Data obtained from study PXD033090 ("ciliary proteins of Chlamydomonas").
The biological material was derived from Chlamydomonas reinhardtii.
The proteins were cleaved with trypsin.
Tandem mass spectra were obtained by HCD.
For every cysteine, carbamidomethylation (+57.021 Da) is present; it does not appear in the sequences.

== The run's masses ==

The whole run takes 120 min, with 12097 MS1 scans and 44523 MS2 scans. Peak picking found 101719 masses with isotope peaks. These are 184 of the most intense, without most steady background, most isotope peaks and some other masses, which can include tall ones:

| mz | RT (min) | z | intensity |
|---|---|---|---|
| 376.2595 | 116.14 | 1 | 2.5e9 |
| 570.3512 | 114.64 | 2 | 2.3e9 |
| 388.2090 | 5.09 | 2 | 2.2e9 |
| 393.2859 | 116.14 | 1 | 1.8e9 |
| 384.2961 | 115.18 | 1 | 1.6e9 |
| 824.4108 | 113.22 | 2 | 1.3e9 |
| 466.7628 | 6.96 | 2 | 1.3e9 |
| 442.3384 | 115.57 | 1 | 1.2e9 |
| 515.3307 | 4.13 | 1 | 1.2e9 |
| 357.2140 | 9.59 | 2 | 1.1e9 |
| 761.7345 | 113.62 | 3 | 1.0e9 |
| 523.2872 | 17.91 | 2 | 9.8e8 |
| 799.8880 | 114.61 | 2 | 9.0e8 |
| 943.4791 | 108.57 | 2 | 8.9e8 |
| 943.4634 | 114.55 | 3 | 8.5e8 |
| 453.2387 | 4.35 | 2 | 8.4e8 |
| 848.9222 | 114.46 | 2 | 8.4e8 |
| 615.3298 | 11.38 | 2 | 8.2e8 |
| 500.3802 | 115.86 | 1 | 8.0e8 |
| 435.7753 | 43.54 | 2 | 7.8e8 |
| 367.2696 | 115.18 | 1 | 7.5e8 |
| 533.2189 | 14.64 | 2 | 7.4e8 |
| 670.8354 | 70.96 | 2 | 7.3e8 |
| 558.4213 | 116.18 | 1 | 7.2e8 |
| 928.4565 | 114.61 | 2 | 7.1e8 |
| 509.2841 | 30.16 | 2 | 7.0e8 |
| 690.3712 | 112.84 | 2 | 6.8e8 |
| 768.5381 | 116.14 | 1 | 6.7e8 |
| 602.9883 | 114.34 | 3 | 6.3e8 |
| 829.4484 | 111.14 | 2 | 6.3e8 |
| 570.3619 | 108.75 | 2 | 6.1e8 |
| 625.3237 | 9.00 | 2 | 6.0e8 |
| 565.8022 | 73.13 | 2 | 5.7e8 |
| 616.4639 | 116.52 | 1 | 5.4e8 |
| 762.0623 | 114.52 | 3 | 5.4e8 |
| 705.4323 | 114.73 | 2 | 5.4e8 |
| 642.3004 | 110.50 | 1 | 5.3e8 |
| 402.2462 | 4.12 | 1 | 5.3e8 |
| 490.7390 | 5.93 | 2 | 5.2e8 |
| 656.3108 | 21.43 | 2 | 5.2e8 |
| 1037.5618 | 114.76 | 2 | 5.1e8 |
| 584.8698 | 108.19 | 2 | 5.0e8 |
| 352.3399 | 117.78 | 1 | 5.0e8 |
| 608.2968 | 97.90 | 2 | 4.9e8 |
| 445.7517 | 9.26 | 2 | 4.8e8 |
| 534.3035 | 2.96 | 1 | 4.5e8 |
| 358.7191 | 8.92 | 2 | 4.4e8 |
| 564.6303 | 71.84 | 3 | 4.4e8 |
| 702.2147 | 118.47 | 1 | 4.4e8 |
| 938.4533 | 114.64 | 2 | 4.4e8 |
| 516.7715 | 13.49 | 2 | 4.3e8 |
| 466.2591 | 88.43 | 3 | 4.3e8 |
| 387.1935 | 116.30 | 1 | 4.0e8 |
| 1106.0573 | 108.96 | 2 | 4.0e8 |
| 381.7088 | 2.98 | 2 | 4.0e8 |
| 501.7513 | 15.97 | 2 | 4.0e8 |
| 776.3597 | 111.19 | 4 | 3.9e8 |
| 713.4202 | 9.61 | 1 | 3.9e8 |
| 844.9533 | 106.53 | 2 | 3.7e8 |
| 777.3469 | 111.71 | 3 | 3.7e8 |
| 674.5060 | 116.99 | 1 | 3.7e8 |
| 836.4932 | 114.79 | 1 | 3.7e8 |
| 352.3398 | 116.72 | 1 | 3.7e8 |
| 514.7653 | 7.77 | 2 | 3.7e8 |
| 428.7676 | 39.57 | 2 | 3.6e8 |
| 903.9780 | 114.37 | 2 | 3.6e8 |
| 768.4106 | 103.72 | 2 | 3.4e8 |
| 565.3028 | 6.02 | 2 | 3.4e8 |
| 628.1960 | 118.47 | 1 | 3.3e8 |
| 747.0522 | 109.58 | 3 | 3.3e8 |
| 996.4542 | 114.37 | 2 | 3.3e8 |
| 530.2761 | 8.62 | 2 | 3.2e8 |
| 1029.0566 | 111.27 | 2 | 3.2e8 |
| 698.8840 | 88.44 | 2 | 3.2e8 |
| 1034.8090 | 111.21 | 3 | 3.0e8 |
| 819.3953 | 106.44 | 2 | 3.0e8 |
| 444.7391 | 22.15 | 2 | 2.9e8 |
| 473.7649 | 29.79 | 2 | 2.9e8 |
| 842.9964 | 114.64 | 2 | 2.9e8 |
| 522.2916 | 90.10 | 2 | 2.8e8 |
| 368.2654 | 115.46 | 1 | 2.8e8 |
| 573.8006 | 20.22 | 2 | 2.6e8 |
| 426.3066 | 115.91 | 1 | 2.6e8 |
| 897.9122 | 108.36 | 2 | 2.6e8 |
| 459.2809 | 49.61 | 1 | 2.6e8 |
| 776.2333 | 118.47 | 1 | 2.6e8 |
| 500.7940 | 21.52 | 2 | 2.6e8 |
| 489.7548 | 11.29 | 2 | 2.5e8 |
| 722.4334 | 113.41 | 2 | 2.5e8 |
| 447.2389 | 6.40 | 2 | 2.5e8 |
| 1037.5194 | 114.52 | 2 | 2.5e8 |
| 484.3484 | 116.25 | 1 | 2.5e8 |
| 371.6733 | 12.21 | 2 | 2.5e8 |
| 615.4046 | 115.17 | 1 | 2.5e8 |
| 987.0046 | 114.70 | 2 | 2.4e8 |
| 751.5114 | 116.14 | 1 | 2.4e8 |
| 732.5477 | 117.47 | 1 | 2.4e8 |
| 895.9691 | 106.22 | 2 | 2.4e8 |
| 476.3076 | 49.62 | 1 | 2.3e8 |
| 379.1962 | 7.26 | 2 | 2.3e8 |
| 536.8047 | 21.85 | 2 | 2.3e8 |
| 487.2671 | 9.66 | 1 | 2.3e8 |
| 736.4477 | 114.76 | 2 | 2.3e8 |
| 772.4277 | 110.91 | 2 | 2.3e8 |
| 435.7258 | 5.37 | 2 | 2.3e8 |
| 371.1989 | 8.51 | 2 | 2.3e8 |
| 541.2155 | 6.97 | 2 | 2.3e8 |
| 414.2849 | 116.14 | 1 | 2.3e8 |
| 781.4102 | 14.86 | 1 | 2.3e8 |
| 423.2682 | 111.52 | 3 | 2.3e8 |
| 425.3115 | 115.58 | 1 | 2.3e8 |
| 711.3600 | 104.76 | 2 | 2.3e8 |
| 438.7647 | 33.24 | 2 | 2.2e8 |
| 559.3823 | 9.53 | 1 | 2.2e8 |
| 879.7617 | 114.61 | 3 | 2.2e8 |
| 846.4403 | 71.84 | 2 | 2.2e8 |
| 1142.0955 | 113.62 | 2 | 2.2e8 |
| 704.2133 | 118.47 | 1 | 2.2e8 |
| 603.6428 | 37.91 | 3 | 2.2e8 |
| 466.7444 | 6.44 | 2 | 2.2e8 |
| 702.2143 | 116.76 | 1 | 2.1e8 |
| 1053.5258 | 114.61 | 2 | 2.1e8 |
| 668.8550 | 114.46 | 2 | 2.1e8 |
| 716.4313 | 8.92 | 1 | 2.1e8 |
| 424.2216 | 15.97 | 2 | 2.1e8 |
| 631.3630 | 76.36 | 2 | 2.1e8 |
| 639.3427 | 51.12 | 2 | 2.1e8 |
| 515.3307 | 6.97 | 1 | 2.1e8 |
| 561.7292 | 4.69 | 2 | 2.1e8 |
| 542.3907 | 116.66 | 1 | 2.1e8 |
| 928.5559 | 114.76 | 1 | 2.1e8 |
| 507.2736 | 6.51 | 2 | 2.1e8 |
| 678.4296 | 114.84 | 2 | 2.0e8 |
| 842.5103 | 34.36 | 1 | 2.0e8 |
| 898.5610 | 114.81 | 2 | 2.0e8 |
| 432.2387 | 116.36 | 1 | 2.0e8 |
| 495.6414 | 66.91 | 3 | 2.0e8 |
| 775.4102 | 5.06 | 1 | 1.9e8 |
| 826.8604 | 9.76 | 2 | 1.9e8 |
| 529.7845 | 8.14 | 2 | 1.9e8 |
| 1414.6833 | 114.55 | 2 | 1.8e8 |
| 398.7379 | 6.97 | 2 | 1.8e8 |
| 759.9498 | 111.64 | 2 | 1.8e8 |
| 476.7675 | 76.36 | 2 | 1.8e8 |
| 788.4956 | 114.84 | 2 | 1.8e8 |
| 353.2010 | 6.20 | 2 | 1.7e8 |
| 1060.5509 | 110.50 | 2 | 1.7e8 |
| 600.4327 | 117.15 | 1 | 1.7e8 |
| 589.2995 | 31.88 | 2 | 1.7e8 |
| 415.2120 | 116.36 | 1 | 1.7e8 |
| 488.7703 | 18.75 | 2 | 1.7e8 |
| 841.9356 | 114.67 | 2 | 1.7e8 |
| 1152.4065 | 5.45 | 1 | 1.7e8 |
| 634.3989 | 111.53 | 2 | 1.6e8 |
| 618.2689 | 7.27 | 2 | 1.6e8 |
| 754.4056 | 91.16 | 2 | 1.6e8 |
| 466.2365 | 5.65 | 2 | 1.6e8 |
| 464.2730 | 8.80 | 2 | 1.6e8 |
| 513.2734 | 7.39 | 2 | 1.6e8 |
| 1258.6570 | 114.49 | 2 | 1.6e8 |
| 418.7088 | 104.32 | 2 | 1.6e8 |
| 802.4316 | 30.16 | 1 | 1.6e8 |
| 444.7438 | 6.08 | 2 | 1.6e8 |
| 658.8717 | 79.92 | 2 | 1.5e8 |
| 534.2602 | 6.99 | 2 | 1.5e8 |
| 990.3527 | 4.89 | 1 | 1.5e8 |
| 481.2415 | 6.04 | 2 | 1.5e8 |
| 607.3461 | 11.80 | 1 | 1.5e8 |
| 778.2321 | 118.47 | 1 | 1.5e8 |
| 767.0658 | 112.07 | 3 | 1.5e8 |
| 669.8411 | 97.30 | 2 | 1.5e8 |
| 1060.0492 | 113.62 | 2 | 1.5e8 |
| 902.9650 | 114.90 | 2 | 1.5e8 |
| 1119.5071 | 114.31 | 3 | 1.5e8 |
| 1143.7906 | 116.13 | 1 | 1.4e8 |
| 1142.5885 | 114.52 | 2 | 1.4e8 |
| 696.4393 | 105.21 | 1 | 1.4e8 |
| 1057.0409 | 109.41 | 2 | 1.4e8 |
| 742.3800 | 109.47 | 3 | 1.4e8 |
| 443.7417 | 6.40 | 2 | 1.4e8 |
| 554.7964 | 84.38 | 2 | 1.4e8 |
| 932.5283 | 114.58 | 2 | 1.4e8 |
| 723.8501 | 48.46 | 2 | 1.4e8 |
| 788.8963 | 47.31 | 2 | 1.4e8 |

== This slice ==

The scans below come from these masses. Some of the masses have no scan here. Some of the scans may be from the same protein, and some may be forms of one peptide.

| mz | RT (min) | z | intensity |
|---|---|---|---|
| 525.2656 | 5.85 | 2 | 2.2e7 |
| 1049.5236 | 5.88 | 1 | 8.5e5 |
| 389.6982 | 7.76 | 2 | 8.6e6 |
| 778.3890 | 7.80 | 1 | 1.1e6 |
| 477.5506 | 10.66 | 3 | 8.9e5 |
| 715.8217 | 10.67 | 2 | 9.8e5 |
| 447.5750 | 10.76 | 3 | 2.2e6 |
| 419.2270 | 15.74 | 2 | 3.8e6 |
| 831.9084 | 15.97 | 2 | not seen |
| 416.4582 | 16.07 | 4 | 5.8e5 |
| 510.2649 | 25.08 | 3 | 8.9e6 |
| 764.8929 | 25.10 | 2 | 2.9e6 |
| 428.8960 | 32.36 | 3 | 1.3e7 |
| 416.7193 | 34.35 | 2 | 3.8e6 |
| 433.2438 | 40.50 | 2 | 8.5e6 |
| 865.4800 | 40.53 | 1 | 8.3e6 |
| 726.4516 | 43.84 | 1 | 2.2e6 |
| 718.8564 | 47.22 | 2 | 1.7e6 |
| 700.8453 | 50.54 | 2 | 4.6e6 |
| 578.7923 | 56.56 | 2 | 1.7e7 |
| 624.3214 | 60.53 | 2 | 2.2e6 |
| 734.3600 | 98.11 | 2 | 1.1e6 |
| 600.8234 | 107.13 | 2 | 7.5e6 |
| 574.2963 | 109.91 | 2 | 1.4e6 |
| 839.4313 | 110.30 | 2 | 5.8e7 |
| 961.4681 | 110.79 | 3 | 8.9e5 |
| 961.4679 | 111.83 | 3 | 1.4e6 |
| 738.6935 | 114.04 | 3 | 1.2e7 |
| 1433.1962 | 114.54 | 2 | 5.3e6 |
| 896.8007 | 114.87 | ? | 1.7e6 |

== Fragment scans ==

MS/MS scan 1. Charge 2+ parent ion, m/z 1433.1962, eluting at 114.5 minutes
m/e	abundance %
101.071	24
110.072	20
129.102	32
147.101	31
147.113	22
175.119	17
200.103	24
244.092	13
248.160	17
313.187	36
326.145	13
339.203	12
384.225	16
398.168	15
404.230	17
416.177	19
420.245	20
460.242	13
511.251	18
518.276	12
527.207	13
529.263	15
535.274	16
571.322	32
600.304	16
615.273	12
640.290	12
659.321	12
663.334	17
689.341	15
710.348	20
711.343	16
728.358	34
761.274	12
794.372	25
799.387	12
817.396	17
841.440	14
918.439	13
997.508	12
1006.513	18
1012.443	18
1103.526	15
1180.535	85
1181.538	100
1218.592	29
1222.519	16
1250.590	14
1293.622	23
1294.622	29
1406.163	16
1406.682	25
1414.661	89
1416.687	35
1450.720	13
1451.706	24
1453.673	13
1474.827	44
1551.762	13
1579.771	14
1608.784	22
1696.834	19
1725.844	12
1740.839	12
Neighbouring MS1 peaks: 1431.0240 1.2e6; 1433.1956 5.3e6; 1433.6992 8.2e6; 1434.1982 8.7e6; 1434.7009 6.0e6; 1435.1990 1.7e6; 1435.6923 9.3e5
What it could be: {"IAQATDGALASGAMGTGVLPASMMQDTATK": "very high, 99%"}
Peak assignments: {"imm Q": 101.071, "y1-H2O": 129.102, "y1": 147.113, "int. DGA": 244.092, "y2": 248.160, "b3": 313.187, "b4": 384.225, "int. QATD": 416.177, "y4": 420.245, "y5": 535.274, "b6": 600.304, "b7-NH3": 640.290, "y6": 663.334, "b8-H2O": 710.348, "b8": 728.358, "y7": 794.372, "b9": 841.440, "y9": 1012.443, "y11": 1180.535, "y11 isotope": 1181.538, "y12": 1293.622, "y12 isotope": 1294.622, "b16": 1416.687}

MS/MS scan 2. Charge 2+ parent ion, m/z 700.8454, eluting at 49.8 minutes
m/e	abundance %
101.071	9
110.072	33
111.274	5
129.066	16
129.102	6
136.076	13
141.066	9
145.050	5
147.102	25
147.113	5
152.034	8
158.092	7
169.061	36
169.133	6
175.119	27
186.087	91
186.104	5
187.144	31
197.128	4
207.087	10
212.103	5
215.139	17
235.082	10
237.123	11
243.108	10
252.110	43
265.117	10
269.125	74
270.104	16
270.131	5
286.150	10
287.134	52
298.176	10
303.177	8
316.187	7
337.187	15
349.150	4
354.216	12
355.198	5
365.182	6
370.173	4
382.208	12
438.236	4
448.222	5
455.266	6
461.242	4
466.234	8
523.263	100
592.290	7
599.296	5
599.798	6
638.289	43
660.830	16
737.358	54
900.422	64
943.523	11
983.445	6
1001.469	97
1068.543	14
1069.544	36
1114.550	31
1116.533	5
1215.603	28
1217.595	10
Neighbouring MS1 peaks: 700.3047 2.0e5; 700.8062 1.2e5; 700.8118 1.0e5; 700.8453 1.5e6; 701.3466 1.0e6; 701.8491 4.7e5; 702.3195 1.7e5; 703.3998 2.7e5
What it could be: {"GQTLTYVN[Deamidated]GYQR": "very high, 99%"}
Peak assignments: {"imm Q": 101.071, "imm Y": 136.076, "a2": 158.092, "b2-NH3": 169.061, "y1": 175.119, "b2": 186.087, "int. TL-CO": 187.144, "int. TL-H2O": 197.128, "int. TL": 215.139, "int. TY-CO": 237.123, "int. TY": 265.117, "b3-H2O": 269.125, "y2-NH3": 286.150, "b3": 287.134, "int. TLT-H2O": 298.176, "y2": 303.177, "int. TLT": 316.187, "int. GYQ": 349.150, "b4-H2O": 382.208, "y4": 523.263, "y10-H2O^2": 599.296, "y10-H2O^2 isotope": 599.798, "y5": 638.289, "y6": 737.358, "y7": 900.422, "y8": 1001.469, "y9": 1114.550, "y10": 1215.603}

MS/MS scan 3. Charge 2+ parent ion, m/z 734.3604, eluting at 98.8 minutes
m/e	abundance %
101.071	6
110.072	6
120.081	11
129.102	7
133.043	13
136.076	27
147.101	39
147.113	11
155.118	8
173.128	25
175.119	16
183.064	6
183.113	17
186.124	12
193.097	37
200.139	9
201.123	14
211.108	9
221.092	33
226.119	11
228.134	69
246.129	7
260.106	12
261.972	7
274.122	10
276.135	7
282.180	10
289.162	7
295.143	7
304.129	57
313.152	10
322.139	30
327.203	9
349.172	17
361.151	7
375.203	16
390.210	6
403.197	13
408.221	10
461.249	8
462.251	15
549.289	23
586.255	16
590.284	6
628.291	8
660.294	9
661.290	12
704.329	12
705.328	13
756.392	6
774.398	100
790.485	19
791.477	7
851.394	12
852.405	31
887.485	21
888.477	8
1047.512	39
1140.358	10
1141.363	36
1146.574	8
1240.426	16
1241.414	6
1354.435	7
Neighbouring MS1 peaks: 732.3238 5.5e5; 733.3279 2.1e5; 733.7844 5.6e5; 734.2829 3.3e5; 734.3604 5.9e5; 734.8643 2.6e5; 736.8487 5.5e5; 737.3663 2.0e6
What it could be: {"GYTVCLPQSLSDK": "very high, 99%"}
Peak assignments: {"imm Q": 101.071, "y1-H2O": 129.102, "imm C(cam)": 133.043, "imm Y": 136.076, "y1": 147.113, "int. TV-CO": 173.128, "int. TV-H2O": 183.113, "a2": 193.097, "int. TV": 201.123, "b2": 221.092, "int. PQ": 226.119, "int. CL-CO": 246.129, "int. VC": 260.106, "int. CL": 274.122, "b3-H2O": 304.129, "int. PQS": 313.152, "b3": 322.139, "y3": 349.172, "int. TVC": 361.151, "b4-H2O": 403.197, "y4": 462.251, "y5": 549.289, "int. PQSLSD": 628.291, "y7-H2O": 756.392, "y7": 774.398, "y8": 887.485, "y9": 1047.512, "y10": 1146.574}

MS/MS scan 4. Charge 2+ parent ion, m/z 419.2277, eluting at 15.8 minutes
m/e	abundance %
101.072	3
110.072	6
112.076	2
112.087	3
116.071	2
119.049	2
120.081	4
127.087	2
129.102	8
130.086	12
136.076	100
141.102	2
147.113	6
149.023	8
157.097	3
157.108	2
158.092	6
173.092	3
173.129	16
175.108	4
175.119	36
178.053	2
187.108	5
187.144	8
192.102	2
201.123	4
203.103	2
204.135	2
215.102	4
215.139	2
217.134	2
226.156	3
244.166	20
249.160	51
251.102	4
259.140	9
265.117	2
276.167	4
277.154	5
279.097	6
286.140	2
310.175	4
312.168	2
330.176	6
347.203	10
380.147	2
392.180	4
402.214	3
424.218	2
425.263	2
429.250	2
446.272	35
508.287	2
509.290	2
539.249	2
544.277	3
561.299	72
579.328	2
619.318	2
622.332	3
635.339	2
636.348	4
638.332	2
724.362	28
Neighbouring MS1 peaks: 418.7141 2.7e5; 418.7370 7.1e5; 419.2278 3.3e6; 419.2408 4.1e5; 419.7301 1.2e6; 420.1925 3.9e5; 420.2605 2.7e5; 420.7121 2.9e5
What it could be: {"LYDVATR": "very high, 99%"}
Peak assignments: {"imm R-NH3": 112.087, "imm Y": 136.076, "y1-H2O": 157.108, "y1-NH3": 158.092, "int. AT": 173.092, "y1": 175.119, "int. DV-CO": 187.108, "int. DV": 215.102, "a2": 249.160, "int. YD-CO": 251.102, "b2-H2O": 259.140, "y2": 276.167, "b2": 277.154, "int. YD": 279.097, "int. DVA": 286.140, "y3-NH3": 330.176, "y3": 347.203, "b3": 392.180, "y4-NH3": 429.250, "y4": 446.272, "b5-H2O": 544.277, "y5": 561.299, "y6": 724.362}

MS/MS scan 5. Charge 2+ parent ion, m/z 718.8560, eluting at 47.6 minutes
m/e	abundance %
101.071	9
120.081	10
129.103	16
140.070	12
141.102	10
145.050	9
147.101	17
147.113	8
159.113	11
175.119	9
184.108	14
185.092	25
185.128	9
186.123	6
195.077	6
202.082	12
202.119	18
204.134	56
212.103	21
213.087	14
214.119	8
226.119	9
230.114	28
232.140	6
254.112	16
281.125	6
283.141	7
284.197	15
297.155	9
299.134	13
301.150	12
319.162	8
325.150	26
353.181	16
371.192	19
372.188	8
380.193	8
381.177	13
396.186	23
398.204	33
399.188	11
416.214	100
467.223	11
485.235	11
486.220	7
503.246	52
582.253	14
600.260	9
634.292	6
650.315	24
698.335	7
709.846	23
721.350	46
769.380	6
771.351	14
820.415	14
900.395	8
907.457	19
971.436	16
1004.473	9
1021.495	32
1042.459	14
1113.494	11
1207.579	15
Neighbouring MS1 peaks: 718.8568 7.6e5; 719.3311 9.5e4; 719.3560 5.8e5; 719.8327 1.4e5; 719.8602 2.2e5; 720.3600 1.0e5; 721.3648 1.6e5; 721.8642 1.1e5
What it could be: {"QTSVNSVAFSPDGK": "very high, 99%"}
Peak assignments: {"a1": 101.071, "imm F": 120.081, "y1-H2O": 129.103, "y1": 147.113, "int. SP": 185.092, "y2-H2O": 186.123, "int. NS": 202.082, "a2": 202.119, "y2": 204.134, "b2-H2O": 212.103, "b2-NH3": 213.087, "int. VN": 214.119, "b2": 230.114, "b3-H2O": 299.134, "y3-H2O": 301.150, "y3": 319.162, "int. NSVA": 372.188, "b4-H2O": 398.204, "b4-NH3": 399.188, "b4": 416.214, "y5-H2O": 485.235, "y5-NH3": 486.220, "y5": 503.246, "b6-NH3": 600.260, "y6": 650.315, "precursor-H2O^2": 709.846, "y7": 721.350, "b8-H2O": 769.380, "y8": 820.415, "y9": 907.457, "b10-NH3": 1004.473, "b10": 1021.495}

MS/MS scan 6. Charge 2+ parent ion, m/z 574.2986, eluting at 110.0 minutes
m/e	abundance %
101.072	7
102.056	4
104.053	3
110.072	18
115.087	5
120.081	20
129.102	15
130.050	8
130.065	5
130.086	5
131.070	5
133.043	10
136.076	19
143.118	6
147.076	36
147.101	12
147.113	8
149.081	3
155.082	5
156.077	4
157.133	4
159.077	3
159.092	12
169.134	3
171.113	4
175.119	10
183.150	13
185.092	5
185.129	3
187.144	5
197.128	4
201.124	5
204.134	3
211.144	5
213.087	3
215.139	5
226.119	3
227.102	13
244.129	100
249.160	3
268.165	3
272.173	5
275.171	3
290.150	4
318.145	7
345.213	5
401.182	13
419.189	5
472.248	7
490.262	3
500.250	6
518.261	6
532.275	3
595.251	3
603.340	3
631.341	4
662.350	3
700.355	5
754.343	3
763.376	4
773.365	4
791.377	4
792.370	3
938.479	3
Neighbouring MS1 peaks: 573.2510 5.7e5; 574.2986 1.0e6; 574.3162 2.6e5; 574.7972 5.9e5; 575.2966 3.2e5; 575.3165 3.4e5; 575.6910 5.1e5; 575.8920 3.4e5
What it could be: {"LPGYTVCLPQ": "high, 90%"}
Peak assignments: {"imm Q": 101.072, "y1-NH3": 130.050, "imm C(cam)": 133.043, "imm Y": 136.076, "y1": 147.076, "int. PG": 155.082, "a2": 183.150, "int. TV": 201.124, "b2": 211.144, "y2-H2O": 226.119, "y2-NH3": 227.102, "y2": 244.129, "b3": 268.165, "int. PGY": 318.145, "int. PGYTV": 518.261, "b5": 532.275, "b6": 631.341, "a7": 763.376, "b7-H2O": 773.365, "b7": 791.377}

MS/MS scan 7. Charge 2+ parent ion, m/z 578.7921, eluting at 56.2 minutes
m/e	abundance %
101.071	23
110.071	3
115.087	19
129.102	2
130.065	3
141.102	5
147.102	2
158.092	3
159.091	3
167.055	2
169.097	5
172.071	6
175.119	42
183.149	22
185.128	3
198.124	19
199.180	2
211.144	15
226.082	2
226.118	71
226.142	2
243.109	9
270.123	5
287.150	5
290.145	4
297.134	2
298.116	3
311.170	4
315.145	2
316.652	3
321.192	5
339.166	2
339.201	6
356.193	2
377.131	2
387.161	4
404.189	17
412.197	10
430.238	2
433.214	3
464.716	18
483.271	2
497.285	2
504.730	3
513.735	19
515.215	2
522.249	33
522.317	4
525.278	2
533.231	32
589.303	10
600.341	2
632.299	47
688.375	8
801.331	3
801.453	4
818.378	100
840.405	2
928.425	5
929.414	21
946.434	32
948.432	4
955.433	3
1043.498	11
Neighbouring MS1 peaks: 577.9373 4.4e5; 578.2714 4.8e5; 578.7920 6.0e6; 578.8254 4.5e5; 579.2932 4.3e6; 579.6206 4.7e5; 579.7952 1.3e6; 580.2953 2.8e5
What it could be: {"LPQWVENDR": "very high, 99%"}
Peak assignments: {"imm Q": 101.071, "y1-NH3": 158.092, "imm W": 159.091, "y1": 175.119, "a2": 183.149, "int. PQ-CO": 198.124, "b2": 211.144, "int. PQ": 226.118, "int. QW-CO": 287.150, "y2": 290.145, "int. QW": 315.145, "y5^2": 316.652, "b3-H2O": 321.192, "b3": 339.201, "y3-NH3": 387.161, "y3": 404.189, "int. PQW": 412.197, "y7-H2O^2": 464.716, "a4": 497.285, "y8-NH3^2": 513.735, "y4-H2O": 515.215, "y8^2": 522.249, "b4": 525.278, "y4": 533.231, "y5": 632.299, "y6": 818.378, "y7-H2O": 928.425, "y7-NH3": 929.414, "y7": 946.434, "y8": 1043.498}

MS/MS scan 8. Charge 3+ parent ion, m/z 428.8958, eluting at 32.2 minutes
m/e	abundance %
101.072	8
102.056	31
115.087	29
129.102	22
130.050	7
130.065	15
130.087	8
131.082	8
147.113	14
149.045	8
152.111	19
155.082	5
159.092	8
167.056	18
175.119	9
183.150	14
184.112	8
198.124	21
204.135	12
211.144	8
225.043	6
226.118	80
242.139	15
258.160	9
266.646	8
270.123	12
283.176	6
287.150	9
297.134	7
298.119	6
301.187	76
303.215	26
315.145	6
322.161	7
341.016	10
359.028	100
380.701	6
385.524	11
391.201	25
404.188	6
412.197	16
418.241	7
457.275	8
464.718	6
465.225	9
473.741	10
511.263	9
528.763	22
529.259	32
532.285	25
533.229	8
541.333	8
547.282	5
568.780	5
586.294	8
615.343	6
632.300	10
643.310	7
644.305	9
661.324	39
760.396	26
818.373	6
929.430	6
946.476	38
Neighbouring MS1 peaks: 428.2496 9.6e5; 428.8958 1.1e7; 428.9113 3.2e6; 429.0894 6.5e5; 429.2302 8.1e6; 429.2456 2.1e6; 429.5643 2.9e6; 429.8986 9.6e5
Relative to scan 7, this peptide measures about 128.10 Da heavier. The peaks in common include that scan's b2. Shifted by that mass: that scan's y1 to 303.215 (y2 here), y2 to 418.241 (y3 here), y3 to 532.285 (y4 here), y4 to 661.324 (y5 here), y5 to 760.396 (y6 here).
What it could be: {"LPQWVENDRK": "very high, 99%"}
Peak assignments: {"imm Q": 101.072, "imm E": 102.056, "y1-H2O": 129.102, "y1-NH3": 130.087, "y1": 147.113, "y2^2": 152.111, "imm W": 159.092, "a2": 183.150, "b2": 211.144, "y4^2": 266.646, "y2": 303.215, "y5-H2O^2": 322.161, "y6^2": 380.701, "y9^3": 391.201, "int. PQW": 412.197, "y3": 418.241, "y7-NH3^2": 465.225, "y7^2": 473.741, "int. PQWV": 511.263, "y8-H2O^2": 528.763, "y8-NH3^2": 529.259, "y4": 532.285, "y9^2": 586.294, "y5-H2O": 643.310, "y5-NH3": 644.305, "y5": 661.324, "y6": 760.396, "y7": 946.476}

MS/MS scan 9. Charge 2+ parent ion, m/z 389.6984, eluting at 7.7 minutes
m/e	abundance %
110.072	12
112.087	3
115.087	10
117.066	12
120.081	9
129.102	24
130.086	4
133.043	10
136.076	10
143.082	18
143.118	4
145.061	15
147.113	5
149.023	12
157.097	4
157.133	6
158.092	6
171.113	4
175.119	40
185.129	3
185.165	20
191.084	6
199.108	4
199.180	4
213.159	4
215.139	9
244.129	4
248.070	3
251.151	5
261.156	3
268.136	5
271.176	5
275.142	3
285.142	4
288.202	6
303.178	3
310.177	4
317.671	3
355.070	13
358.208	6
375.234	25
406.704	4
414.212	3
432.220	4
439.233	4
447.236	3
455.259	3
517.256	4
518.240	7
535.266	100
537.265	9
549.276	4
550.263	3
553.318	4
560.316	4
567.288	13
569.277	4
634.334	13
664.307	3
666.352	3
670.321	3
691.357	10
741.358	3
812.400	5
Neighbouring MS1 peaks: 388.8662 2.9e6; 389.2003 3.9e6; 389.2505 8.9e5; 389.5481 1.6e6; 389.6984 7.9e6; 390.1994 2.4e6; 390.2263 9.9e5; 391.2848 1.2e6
What it could be: {"SGVCSLR": "very high, 99%"}
Peak assignments: {"imm R-NH3": 112.087, "a2": 117.066, "int. GV-CO": 129.102, "imm C(cam)": 133.043, "b2": 145.061, "int. GV": 157.097, "y1-NH3": 158.092, "y1": 175.119, "b3": 244.129, "int. CS": 248.070, "y4^2": 268.136, "y2-NH3": 271.176, "y2": 288.202, "y5^2": 317.671, "y3-NH3": 358.208, "y3": 375.234, "y4-H2O": 517.256, "y4-NH3": 518.240, "y4": 535.266, "y5": 634.334, "y6": 691.357}

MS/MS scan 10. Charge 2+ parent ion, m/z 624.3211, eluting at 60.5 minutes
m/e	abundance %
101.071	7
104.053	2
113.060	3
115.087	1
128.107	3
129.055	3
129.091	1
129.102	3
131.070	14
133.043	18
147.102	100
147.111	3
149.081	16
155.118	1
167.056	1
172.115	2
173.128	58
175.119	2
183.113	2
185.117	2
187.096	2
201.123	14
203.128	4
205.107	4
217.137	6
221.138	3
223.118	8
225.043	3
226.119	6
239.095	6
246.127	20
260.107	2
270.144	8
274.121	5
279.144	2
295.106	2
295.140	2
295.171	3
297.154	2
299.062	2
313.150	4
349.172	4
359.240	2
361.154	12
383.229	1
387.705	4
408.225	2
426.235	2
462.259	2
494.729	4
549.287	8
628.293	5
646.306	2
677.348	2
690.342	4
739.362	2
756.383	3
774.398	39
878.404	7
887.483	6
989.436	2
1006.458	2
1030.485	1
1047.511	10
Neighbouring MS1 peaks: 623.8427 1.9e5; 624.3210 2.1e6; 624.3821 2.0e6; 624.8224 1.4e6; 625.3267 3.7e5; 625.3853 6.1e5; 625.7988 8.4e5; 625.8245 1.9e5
Relative to scan 3, this peptide measures about 220.08 Da lighter. Recurring here: that scan's y1, y3, y4, y5, y7, y8 and y9.
What it could be: {"TVCLPQSLSDK": "very high, 99%"}
Peak assignments: {"imm Q": 101.071, "y1-H2O": 129.102, "imm C(cam)": 133.043, "y1": 147.111, "a2": 173.128, "b2-H2O": 183.113, "b2": 201.123, "int. PQS-H2O": 295.140, "int. PQS": 313.150, "y3": 349.172, "b3": 361.154, "y7^2": 387.705, "int. LPQS": 426.235, "y4": 462.259, "y5": 549.287, "int. PQSLSD": 628.293, "y6": 677.348, "y7-H2O": 756.383, "y7": 774.398, "y8": 887.483, "y9-NH3": 1030.485, "y9": 1047.511}

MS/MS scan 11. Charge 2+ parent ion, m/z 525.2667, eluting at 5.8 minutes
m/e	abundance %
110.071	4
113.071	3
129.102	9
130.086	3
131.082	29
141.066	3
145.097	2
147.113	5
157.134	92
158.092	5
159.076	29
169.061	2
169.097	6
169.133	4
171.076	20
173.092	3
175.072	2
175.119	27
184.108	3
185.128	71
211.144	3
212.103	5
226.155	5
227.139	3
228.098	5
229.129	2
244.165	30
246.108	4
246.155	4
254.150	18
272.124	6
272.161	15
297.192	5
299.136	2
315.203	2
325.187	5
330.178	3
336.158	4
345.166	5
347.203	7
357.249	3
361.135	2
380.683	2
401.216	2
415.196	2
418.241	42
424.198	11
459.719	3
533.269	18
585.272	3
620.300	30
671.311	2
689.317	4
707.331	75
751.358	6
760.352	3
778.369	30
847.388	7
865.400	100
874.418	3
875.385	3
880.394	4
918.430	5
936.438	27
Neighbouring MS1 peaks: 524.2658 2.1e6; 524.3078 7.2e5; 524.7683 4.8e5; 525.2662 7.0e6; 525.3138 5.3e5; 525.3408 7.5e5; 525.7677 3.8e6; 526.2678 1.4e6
What it could be: {"LASASSDATAR": "very high, 99%"}
Peak assignments: {"int. AS-CO": 131.082, "int. AS-H2O": 141.066, "int. AT-CO": 145.097, "a2": 157.134, "y1-NH3": 158.092, "int. AS": 159.076, "int. AT": 173.092, "int. SS": 175.072, "y1": 175.119, "b2": 185.128, "int. SAS-H2O": 228.098, "y2-NH3": 229.129, "a3": 244.165, "int. SAS": 246.108, "y2": 246.155, "b3-H2O": 254.150, "b3": 272.161, "b4-H2O": 325.187, "y3-NH3": 330.178, "y7-H2O^2": 345.166, "y3": 347.203, "int. ASSD": 361.135, "y8-H2O^2": 380.683, "y4-NH3": 401.216, "y4": 418.241, "y9-H2O^2": 424.198, "y10-H2O^2": 459.719, "y5": 533.269, "y6": 620.300, "y7-H2O": 689.317, "y7": 707.331, "y8-H2O": 760.352, "y8": 778.369, "y9-H2O": 847.388, "y9": 865.400, "y10-H2O": 918.430, "y10": 936.438}

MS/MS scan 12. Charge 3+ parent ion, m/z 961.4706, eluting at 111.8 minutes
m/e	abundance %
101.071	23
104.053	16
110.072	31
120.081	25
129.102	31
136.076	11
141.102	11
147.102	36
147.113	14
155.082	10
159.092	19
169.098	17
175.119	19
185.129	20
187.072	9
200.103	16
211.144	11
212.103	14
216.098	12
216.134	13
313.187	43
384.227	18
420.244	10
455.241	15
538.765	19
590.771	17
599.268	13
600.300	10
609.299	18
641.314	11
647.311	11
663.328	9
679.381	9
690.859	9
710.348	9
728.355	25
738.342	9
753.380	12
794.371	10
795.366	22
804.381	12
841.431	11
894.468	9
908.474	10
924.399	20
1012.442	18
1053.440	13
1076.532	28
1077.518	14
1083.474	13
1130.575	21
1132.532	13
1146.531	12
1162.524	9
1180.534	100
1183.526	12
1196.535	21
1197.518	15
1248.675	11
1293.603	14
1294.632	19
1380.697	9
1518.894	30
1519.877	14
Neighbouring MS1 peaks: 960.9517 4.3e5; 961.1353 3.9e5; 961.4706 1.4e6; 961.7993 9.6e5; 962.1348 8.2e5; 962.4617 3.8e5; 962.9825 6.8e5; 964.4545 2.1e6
What it could be: {"IAQATDGALASGAM[Oxidation]GTGVLPASMMQDTATK isolated at M+1": "very high, 99%"}
Peak assignments: {"imm Q": 101.071, "imm M": 104.053, "y1-H2O": 129.102, "y1": 147.113, "b2": 185.129, "int. ASG": 216.098, "b3": 313.187, "b4": 384.227, "y4": 420.244, "y11^2": 590.771, "b6": 600.300, "y12^2": 647.311, "y6": 663.328, "b8-H2O": 710.348, "b8": 728.355, "y7": 794.371, "y16^2": 804.381, "b9": 841.431, "b10-H2O": 894.468, "y9": 1012.442, "y22^2": 1077.518, "y10": 1083.474, "y24-H2O^2": 1132.532, "y11-H2O": 1162.524, "y11": 1180.534, "y12": 1293.603}

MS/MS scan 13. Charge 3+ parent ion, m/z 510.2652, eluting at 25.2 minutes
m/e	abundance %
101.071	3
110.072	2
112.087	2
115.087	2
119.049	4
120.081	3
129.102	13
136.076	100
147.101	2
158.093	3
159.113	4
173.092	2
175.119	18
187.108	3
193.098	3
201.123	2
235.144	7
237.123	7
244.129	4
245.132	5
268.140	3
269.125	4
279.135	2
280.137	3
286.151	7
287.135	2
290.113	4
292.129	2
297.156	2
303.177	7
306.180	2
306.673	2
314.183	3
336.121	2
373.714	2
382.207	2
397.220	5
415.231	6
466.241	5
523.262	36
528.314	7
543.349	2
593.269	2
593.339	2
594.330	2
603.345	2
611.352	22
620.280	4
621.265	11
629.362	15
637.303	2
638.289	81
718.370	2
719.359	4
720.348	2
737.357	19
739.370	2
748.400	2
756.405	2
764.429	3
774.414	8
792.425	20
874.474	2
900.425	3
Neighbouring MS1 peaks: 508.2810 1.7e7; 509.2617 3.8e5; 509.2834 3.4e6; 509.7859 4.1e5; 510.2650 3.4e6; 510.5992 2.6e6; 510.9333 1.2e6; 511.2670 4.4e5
Relative to scan 2, this peptide measures about 128.10 Da heavier. The peaks in common include that scan's y1, y2, y4, y5, y6 and y7. Moved by the same mass: scan 2's b2 to 314.183 (b3 here), b3 to 415.231 (b4 here).
What it could be: {"KGQTLTYVN[Deamidated]GYQR": "very high, 99%"}
Peak assignments: {"imm Q": 101.071, "imm R-NH3": 112.087, "imm Y": 136.076, "y1-NH3": 158.093, "y1": 175.119, "int. GQT-H2O": 269.125, "y2-NH3": 286.151, "int. GQT": 287.135, "int. YQ": 292.129, "b3-NH3": 297.156, "y2": 303.177, "b6-H2O^2": 306.180, "b6-NH3^2": 306.673, "b3": 314.183, "int. N[Deamidated]GY": 336.121, "b4-H2O": 397.220, "b4": 415.231, "y3": 466.241, "y4": 523.262, "b5": 528.314, "b6-H2O": 611.352, "y5-NH3": 621.265, "b6": 629.362, "y5": 638.289, "y6": 737.357, "a7": 764.429, "b7-H2O": 774.414, "b7": 792.425, "b8-NH3": 874.474, "y7": 900.425}

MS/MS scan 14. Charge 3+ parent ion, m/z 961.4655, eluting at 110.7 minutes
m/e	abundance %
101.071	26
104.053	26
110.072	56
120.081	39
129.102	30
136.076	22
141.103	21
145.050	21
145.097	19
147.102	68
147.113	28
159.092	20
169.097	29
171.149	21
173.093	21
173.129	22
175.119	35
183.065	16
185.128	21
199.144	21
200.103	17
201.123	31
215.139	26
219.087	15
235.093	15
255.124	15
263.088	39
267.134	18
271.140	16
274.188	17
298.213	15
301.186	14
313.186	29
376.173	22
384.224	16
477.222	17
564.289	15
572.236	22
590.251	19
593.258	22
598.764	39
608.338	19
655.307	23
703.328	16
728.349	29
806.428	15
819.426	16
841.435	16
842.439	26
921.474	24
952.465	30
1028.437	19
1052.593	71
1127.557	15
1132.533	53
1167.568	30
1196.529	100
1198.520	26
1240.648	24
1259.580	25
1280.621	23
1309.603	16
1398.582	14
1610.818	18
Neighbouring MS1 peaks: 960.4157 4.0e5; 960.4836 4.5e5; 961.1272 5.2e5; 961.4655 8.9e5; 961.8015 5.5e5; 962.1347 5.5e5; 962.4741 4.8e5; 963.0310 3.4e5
What it could be: {"IAQATDGALASGAMGTGVLPASMM[Oxidation]QDTATK isolated at M+1": "low, 50%", "IAQATDGALASGAMGTGVLPASM[Oxidation]MQDTATK isolated at M+1": "very low, 35%"}
These differ only in where the modification sits.
Peak assignments (best match): {"imm Q": 101.071, "imm M": 104.053, "y1-H2O": 129.102, "y1": 147.113, "b2": 185.128, "int. AQA": 271.140, "y3-H2O": 301.186, "b3": 313.186, "b4": 384.224, "y11-NH3^2": 590.251, "y11^2": 598.764, "y12^2": 655.307, "b8": 728.349, "b9": 841.435, "b9 isotope": 842.439, "y9": 1028.437, "b13": 1127.557, "y24-H2O^2": 1132.533, "y11": 1196.529, "y12": 1309.603}

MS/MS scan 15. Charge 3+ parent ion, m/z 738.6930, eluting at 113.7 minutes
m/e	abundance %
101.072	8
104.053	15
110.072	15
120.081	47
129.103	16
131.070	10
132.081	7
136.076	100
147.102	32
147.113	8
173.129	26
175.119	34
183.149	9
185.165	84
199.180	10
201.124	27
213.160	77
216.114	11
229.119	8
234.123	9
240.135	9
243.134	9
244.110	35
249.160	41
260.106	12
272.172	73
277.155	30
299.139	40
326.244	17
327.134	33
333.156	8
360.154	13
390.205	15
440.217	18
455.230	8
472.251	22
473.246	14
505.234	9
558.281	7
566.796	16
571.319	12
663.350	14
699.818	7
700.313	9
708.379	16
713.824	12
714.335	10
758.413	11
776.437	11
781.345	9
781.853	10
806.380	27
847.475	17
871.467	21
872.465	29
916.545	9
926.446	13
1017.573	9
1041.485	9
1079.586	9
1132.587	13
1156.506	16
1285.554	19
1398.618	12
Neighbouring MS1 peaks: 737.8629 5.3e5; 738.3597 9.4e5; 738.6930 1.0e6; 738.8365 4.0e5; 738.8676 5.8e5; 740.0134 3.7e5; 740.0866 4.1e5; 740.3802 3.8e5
What it could be: {"VILYYYLEDDSMHVAEPR isolated at M+1": "very high, 99%"}
Peak assignments: {"imm M": 104.053, "imm H": 110.072, "imm Y": 136.076, "y1": 175.119, "a2": 185.165, "b2": 213.160, "int. LE": 243.134, "y2": 272.172, "y5-H2O^2": 277.155, "int. YY-CO": 299.139, "b3": 326.244, "int. YY": 327.134, "int. LYY": 440.217, "y4-NH3": 455.230, "y4": 472.251, "y5": 571.319, "y12^2": 699.818, "y6": 708.379, "y13^2": 781.345, "y13^2 isotope": 781.853, "y8": 926.446, "y9": 1041.485, "y10": 1156.506, "y11": 1285.554}

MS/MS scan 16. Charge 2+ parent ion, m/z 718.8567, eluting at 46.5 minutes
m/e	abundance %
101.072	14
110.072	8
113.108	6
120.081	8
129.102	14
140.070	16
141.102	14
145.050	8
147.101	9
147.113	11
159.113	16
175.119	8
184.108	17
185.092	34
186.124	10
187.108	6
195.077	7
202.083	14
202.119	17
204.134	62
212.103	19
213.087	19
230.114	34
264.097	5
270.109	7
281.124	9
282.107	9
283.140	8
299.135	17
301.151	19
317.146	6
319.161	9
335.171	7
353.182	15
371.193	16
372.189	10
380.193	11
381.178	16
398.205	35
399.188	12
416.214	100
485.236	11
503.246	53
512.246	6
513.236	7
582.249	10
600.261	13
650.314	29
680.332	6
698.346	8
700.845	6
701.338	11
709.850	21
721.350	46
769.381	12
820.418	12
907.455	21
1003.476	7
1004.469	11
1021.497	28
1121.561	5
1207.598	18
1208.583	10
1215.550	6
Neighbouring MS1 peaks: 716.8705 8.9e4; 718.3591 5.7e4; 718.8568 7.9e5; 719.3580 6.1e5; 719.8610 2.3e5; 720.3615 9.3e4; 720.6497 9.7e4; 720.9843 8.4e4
Same precursor as scan 5. The peaks in common include that scan's y1, y2, y3, y5, y6, y7, y8 and y9.
What it could be: {"QTSVNSVAFSPDGK": "very high, 99%"}
Peak assignments: {"a1": 101.072, "imm F": 120.081, "y1-H2O": 129.102, "y1": 147.113, "int. SP": 185.092, "y2-H2O": 186.124, "y2-NH3": 187.108, "int. NS": 202.083, "a2": 202.119, "y2": 204.134, "b2-H2O": 212.103, "b2-NH3": 213.087, "b2": 230.114, "int. PDG": 270.109, "b3-H2O": 299.135, "y3-H2O": 301.151, "b3": 317.146, "y3": 319.161, "int. NSVA": 372.189, "b4-H2O": 398.205, "b4-NH3": 399.188, "b4": 416.214, "y5-H2O": 485.236, "y5": 503.246, "b5-H2O": 512.246, "b5-NH3": 513.236, "b6-NH3": 600.261, "y6": 650.314, "b7-H2O": 698.346, "precursor-H2O^2": 709.850, "y7": 721.350, "b8-H2O": 769.381, "y8": 820.418, "y9": 907.455, "b10-H2O": 1003.476, "b10-NH3": 1004.469, "b10": 1021.497, "y12": 1207.598}

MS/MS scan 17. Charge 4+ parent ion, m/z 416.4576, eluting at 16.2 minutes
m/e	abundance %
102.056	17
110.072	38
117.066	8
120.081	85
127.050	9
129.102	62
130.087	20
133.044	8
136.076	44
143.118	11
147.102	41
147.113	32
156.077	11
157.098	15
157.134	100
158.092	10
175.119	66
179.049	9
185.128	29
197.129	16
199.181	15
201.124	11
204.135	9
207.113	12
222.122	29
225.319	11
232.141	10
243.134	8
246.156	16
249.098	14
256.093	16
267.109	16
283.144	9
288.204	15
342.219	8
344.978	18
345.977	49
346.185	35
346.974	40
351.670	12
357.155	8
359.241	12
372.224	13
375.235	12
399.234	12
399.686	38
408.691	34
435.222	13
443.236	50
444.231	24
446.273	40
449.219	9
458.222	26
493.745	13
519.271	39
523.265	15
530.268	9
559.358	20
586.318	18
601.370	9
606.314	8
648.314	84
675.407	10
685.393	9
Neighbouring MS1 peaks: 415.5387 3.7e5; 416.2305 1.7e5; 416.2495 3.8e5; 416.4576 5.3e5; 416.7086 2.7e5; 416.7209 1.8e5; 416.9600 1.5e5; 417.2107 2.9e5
What it could be: {"EHGAAVHNVAFSPNGR": "very high, 99%"}
Peak assignments: {"a1": 102.056, "imm H": 110.072, "imm F": 120.081, "y1-NH3": 158.092, "y1": 175.119, "y4^2": 222.122, "y2": 232.141, "b2-H2O": 249.098, "b2": 267.109, "y3": 346.185, "b7^2": 351.670, "b8-H2O^2": 399.686, "b8^2": 408.691, "y4": 443.236, "b9-H2O^2": 449.219, "b9^2": 458.222, "b10^2": 493.745, "y5": 530.268}

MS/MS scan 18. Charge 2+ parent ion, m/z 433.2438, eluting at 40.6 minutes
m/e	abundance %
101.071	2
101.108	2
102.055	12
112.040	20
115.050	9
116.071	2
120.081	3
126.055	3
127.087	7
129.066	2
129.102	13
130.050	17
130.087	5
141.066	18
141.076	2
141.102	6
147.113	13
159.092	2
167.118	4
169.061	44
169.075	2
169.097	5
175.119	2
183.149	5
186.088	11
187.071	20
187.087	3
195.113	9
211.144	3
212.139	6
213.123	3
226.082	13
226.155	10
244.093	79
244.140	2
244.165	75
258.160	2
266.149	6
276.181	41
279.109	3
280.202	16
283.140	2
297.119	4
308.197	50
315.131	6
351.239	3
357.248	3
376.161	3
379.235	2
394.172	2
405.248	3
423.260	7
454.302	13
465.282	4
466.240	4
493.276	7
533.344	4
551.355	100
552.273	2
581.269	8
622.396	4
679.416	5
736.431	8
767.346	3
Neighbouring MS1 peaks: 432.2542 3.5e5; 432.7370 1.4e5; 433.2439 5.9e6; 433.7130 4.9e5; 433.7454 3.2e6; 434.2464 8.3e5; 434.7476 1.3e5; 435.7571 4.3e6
What it could be: {"[Acetyl]-SGGAPPIPK": "very high, 99%"}
Peak assignments: {"int. GA-CO": 101.071, "imm K": 101.108, "a1": 102.055, "int. GG": 115.050, "int. GA": 129.066, "y1-H2O": 129.102, "b1": 130.050, "y1-NH3": 130.087, "int. AP-CO": 141.102, "y1": 147.113, "int. PP-CO": 167.118, "b2-H2O": 169.061, "int. AP": 169.097, "int. PI-CO": 183.149, "int. GGA": 186.088, "b2": 187.071, "int. PP": 195.113, "int. PI": 211.144, "b3-H2O": 226.082, "y2-H2O": 226.155, "b3": 244.093, "y2": 244.165, "int. APP": 266.149, "y5^2": 276.181, "int. GGAP": 283.140, "b4-H2O": 297.119, "int. PPI": 308.197, "b4": 315.131, "y3": 357.248, "int. APPI": 379.235, "b5-H2O": 394.172, "int. PPIP": 405.248, "y4": 454.302, "y5": 551.355, "y6": 622.396, "y7": 679.416, "y8": 736.431}

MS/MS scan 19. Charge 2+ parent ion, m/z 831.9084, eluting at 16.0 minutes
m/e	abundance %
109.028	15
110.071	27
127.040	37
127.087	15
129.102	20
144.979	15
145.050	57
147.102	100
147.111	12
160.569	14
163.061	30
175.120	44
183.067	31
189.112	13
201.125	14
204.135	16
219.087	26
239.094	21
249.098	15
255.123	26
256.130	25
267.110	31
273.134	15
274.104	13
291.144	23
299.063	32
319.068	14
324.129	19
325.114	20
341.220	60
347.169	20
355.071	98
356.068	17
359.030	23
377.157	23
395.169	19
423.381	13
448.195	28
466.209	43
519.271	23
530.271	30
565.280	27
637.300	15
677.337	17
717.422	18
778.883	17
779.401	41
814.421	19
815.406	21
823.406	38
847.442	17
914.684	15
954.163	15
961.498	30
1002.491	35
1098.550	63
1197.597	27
Same neutral mass as scan 17, at another charge and at about the same time. Recurring here: scan 17's b2, y1 and y5.
What it could be: {"EHGAAVHNVAFSPNGR": "very high, 99%"}
Peak assignments: {"imm H": 110.071, "y1": 175.120, "b2-H2O": 249.098, "b2": 267.110, "b3": 324.129, "b4-H2O": 377.157, "b4": 395.169, "b5-H2O": 448.195, "b5": 466.209, "y5": 530.271, "b6": 565.280, "y6": 677.337, "precursor-NH3^2": 823.406, "y8": 847.442, "y9": 961.498, "y10": 1098.550, "y11": 1197.597}

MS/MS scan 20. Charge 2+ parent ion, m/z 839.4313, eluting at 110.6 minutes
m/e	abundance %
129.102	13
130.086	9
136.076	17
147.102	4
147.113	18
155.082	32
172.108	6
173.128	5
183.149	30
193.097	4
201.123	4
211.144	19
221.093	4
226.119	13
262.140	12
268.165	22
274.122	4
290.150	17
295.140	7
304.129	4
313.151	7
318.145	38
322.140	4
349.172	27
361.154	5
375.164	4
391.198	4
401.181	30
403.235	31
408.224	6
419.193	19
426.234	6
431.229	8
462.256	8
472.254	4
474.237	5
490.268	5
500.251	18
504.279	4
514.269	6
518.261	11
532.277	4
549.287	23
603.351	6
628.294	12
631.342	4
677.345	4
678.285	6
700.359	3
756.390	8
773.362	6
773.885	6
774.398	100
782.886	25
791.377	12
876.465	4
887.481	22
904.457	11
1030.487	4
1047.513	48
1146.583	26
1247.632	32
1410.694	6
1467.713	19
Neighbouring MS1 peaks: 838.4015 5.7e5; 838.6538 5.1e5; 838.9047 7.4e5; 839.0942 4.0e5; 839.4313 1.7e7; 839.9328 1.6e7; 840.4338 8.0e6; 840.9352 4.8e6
Compared with scan 3, this peptide measures about 210.14 Da heavier. Shared peaks include scan 3's y1, y3, y4, y5, y7, y8, y9 and y10. Moved by the same mass: scan 3's b2 to 431.229 (b4 here), b3 to 532.277 (b5 here).
What it could be: {"LPGYTVCLPQSLSDK": "very high, 99%"}
Peak assignments: {"y1-H2O": 129.102, "y1-NH3": 130.086, "imm Y": 136.076, "y1": 147.113, "int. PG": 155.082, "int. TV-CO": 173.128, "a2": 183.149, "int. GY-CO": 193.097, "int. TV": 201.123, "b2": 211.144, "int. GY": 221.093, "int. PQ": 226.119, "y2": 262.140, "b3": 268.165, "int. CL": 274.122, "int. PQS-H2O": 295.140, "int. GYT-H2O": 304.129, "int. PQS": 313.151, "int. PGY": 318.145, "int. GYT": 322.140, "y3": 349.172, "int. TVC": 361.154, "a4": 403.235, "int. PGYT": 419.193, "int. LPQS": 426.234, "b4": 431.229, "y4": 462.256, "int. TVCL": 474.237, "a5": 504.279, "b5-H2O": 514.269, "int. PGYTV": 518.261, "b5": 532.277, "y5": 549.287, "a6": 603.351, "int. PQSLSD": 628.294, "b6": 631.342, "y6": 677.345, "y7-H2O": 756.390, "b7-H2O": 773.362, "y14-H2O^2": 773.885, "y7": 774.398, "y14^2": 782.886, "b7": 791.377, "a8": 876.465, "y8": 887.481, "b8": 904.457, "y9-NH3": 1030.487, "y9": 1047.513, "y10": 1146.583, "y11": 1247.632, "y12": 1410.694, "y13": 1467.713}

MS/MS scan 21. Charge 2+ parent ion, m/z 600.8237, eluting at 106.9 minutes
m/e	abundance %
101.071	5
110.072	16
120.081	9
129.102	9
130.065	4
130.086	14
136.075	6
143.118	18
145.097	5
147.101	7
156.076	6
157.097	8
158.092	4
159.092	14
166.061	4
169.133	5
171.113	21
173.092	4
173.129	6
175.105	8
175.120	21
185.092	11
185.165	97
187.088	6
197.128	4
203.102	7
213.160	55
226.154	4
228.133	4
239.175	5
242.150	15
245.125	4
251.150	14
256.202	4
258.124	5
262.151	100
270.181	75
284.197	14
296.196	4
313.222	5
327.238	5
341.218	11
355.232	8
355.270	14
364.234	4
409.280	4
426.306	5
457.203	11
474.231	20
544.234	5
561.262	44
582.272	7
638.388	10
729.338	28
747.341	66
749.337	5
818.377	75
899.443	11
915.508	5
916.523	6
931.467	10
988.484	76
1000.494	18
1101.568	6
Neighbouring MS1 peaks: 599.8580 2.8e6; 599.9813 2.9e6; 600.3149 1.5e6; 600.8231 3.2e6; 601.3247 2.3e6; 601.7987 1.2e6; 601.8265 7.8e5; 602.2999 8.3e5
What it could be: {"VLGLAWSPDSR": "very high, 99%"}
Peak assignments: {"int. LG-CO": 143.118, "int. SP-CO": 157.097, "y1-NH3": 158.092, "imm W": 159.092, "int. LG": 171.113, "y1": 175.120, "int. SP": 185.092, "a2": 185.165, "b2": 213.160, "int. GLA": 242.150, "y2-NH3": 245.125, "int. AW": 258.124, "y2": 262.151, "b3": 270.181, "int. LGL": 284.197, "int. LGLA": 355.232, "y4-NH3": 457.203, "y4": 474.231, "y5-NH3": 544.234, "y5": 561.262, "y6-H2O": 729.338, "y6": 747.341, "y7": 818.377, "y8": 931.467, "y9": 988.484, "y10": 1101.568}

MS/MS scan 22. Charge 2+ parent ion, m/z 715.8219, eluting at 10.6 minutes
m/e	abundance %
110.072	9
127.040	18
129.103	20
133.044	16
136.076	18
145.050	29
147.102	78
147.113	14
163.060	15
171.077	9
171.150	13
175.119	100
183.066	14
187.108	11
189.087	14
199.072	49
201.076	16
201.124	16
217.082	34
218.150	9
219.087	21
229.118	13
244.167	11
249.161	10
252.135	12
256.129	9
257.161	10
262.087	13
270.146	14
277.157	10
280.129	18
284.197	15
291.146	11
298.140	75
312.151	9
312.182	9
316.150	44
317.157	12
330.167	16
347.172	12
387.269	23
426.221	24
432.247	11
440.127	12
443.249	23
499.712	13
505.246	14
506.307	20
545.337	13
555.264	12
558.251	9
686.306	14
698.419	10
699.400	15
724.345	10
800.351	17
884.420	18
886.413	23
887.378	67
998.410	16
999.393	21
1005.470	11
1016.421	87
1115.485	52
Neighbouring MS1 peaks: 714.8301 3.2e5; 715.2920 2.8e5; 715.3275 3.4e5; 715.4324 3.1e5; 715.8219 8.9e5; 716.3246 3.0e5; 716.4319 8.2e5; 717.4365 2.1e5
What it could be: {"ESVVESNMENHR": "very high, 99%"}
Peak assignments: {"imm H": 110.072, "y1": 175.119, "int. SV": 187.108, "a2": 189.087, "b2-H2O": 199.072, "int. VE-CO": 201.124, "b2": 217.082, "int. VE": 229.118, "b3-H2O": 298.140, "y2": 312.182, "b3": 316.150, "y3": 426.221, "y8-H2O^2": 499.712, "y4": 555.264, "y9^2": 558.251, "y5": 686.306, "y6": 800.351, "y7": 887.378, "y8-H2O": 998.410, "y8-NH3": 999.393, "y8": 1016.421, "y9": 1115.485}

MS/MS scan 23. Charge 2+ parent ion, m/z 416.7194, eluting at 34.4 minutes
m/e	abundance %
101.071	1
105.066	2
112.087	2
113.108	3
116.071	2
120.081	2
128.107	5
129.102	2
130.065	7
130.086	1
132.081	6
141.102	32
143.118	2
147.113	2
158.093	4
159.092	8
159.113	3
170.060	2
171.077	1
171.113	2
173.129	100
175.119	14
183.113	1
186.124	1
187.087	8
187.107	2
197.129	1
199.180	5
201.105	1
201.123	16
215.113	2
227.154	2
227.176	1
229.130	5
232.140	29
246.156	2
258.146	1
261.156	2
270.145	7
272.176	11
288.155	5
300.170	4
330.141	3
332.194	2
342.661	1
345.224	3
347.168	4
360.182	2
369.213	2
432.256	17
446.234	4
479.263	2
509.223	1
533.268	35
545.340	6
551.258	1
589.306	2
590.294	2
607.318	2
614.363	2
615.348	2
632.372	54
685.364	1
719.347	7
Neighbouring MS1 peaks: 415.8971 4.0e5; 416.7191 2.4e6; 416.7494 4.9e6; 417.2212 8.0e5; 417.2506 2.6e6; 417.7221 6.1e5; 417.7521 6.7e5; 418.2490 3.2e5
What it could be: {"LWSVDGR": "very high, 99%"}
Peak assignments: {"imm R-NH3": 112.087, "y1-NH3": 158.093, "imm W": 159.092, "y1": 175.119, "y2-NH3": 215.113, "y2": 232.140, "a2": 272.176, "b2": 300.170, "y3-NH3": 330.141, "y3": 347.168, "y4": 446.234, "y5": 533.268, "y6": 719.347}
Likely also present: SISISVAR (2+, m/z 416.75): b2 201.123, y2 246.156, b3 288.155, y3 345.224, y4 432.256, y5 545.340, y6 632.372

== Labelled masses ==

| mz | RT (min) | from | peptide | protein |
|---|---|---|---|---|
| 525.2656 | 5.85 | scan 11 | LASASSDATAR | Nephrocystin 3-like N-terminal domain-containing protein (A0A2K3E799) |
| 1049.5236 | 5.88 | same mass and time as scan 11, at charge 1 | LASASSDATAR | Nephrocystin 3-like N-terminal domain-containing protein (A0A2K3E799) |
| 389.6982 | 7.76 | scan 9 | SGVCSLR | Nephrocystin 3-like N-terminal domain-containing protein (A0A2K3E799) |
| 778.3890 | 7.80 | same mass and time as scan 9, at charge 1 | SGVCSLR | Nephrocystin 3-like N-terminal domain-containing protein (A0A2K3E799) |
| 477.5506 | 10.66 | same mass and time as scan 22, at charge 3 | ESVVESNMENHR | RIB72 protein (Q8LKK4) |
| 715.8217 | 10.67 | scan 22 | ESVVESNMENHR | RIB72 protein (Q8LKK4) |
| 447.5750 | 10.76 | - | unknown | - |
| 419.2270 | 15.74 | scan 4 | LYDVATR | Nephrocystin 3-like N-terminal domain-containing protein (A0A2K3E799) |
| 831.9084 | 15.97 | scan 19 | EHGAAVHNVAFSPNGR | Nephrocystin 3-like N-terminal domain-containing protein (A0A2K3E799) |
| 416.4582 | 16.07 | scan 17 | EHGAAVHNVAFSPNGR | Nephrocystin 3-like N-terminal domain-containing protein (A0A2K3E799) |
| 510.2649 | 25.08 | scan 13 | KGQTLTYVN[Deamidated]GYQR | RIB72 protein (Q8LKK4) |
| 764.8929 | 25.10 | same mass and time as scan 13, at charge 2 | KGQTLTYVN[Deamidated]GYQR | RIB72 protein (Q8LKK4) |
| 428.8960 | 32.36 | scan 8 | LPQWVENDRK | RIB72 protein (Q8LKK4) |
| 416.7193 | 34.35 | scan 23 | LWSVDGR | Nephrocystin 3-like N-terminal domain-containing protein (A0A2K3E799) |
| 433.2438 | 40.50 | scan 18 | [Acetyl]-SGGAPPIPK | RIB72 protein (Q8LKK4) |
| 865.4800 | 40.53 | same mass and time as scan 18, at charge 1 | [Acetyl]-SGGAPPIPK | RIB72 protein (Q8LKK4) |
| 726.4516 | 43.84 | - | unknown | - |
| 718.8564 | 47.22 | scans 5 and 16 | QTSVNSVAFSPDGK | Nephrocystin 3-like N-terminal domain-containing protein (A0A2K3E799) |
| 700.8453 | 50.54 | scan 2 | GQTLTYVN[Deamidated]GYQR | RIB72 protein (Q8LKK4) |
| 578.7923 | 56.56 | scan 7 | LPQWVENDR | RIB72 protein (Q8LKK4) |
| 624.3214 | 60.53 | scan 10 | TVCLPQSLSDK | RIB72 protein (Q8LKK4) |
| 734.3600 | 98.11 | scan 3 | GYTVCLPQSLSDK | RIB72 protein (Q8LKK4) |
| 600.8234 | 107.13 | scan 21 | VLGLAWSPDSR | Nephrocystin 3-like N-terminal domain-containing protein (A0A2K3E799) |
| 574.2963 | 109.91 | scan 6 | LPGYTVCLPQ | RIB72 protein (Q8LKK4) |
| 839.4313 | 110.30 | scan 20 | LPGYTVCLPQSLSDK | RIB72 protein (Q8LKK4) |
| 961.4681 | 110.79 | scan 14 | IAQATDGALASGAMGTGVLPASMM[Oxidation]QDTATK isolated at M+1 (site uncertain) | RIB72 protein (Q8LKK4) |
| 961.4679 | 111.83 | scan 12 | IAQATDGALASGAM[Oxidation]GTGVLPASMMQDTATK isolated at M+1 | RIB72 protein (Q8LKK4) |
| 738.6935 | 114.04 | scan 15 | VILYYYLEDDSMHVAEPR isolated at M+1 | RIB72 protein (Q8LKK4) |
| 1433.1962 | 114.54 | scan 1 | IAQATDGALASGAMGTGVLPASMMQDTATK | RIB72 protein (Q8LKK4) |
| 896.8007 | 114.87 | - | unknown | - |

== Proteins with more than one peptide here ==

- Scans 1, 2, 3, 6, 7, 8, 10, 12, 13, 14, 15, 18, 20 and 22: 12 peptides of RIB72 protein (CHLRE_02g091700v5, Q8LKK4). These scans cover residues 2-25, 29-41, 55-94, 104-115 and 119-136 of its 635 residues.
- Scans 4, 5, 9, 11, 16, 17, 19, 21 and 23: 7 peptides of Nephrocystin 3-like N-terminal domain-containing protein (CHLRE_01g039500v5, A0A2K3E799). These scans cover residues 1198-1208, 1214-1220, 1237-1250, 1324-1334, 1349-1355, 1363-1378 and 1390-1396 of its 1481 residues.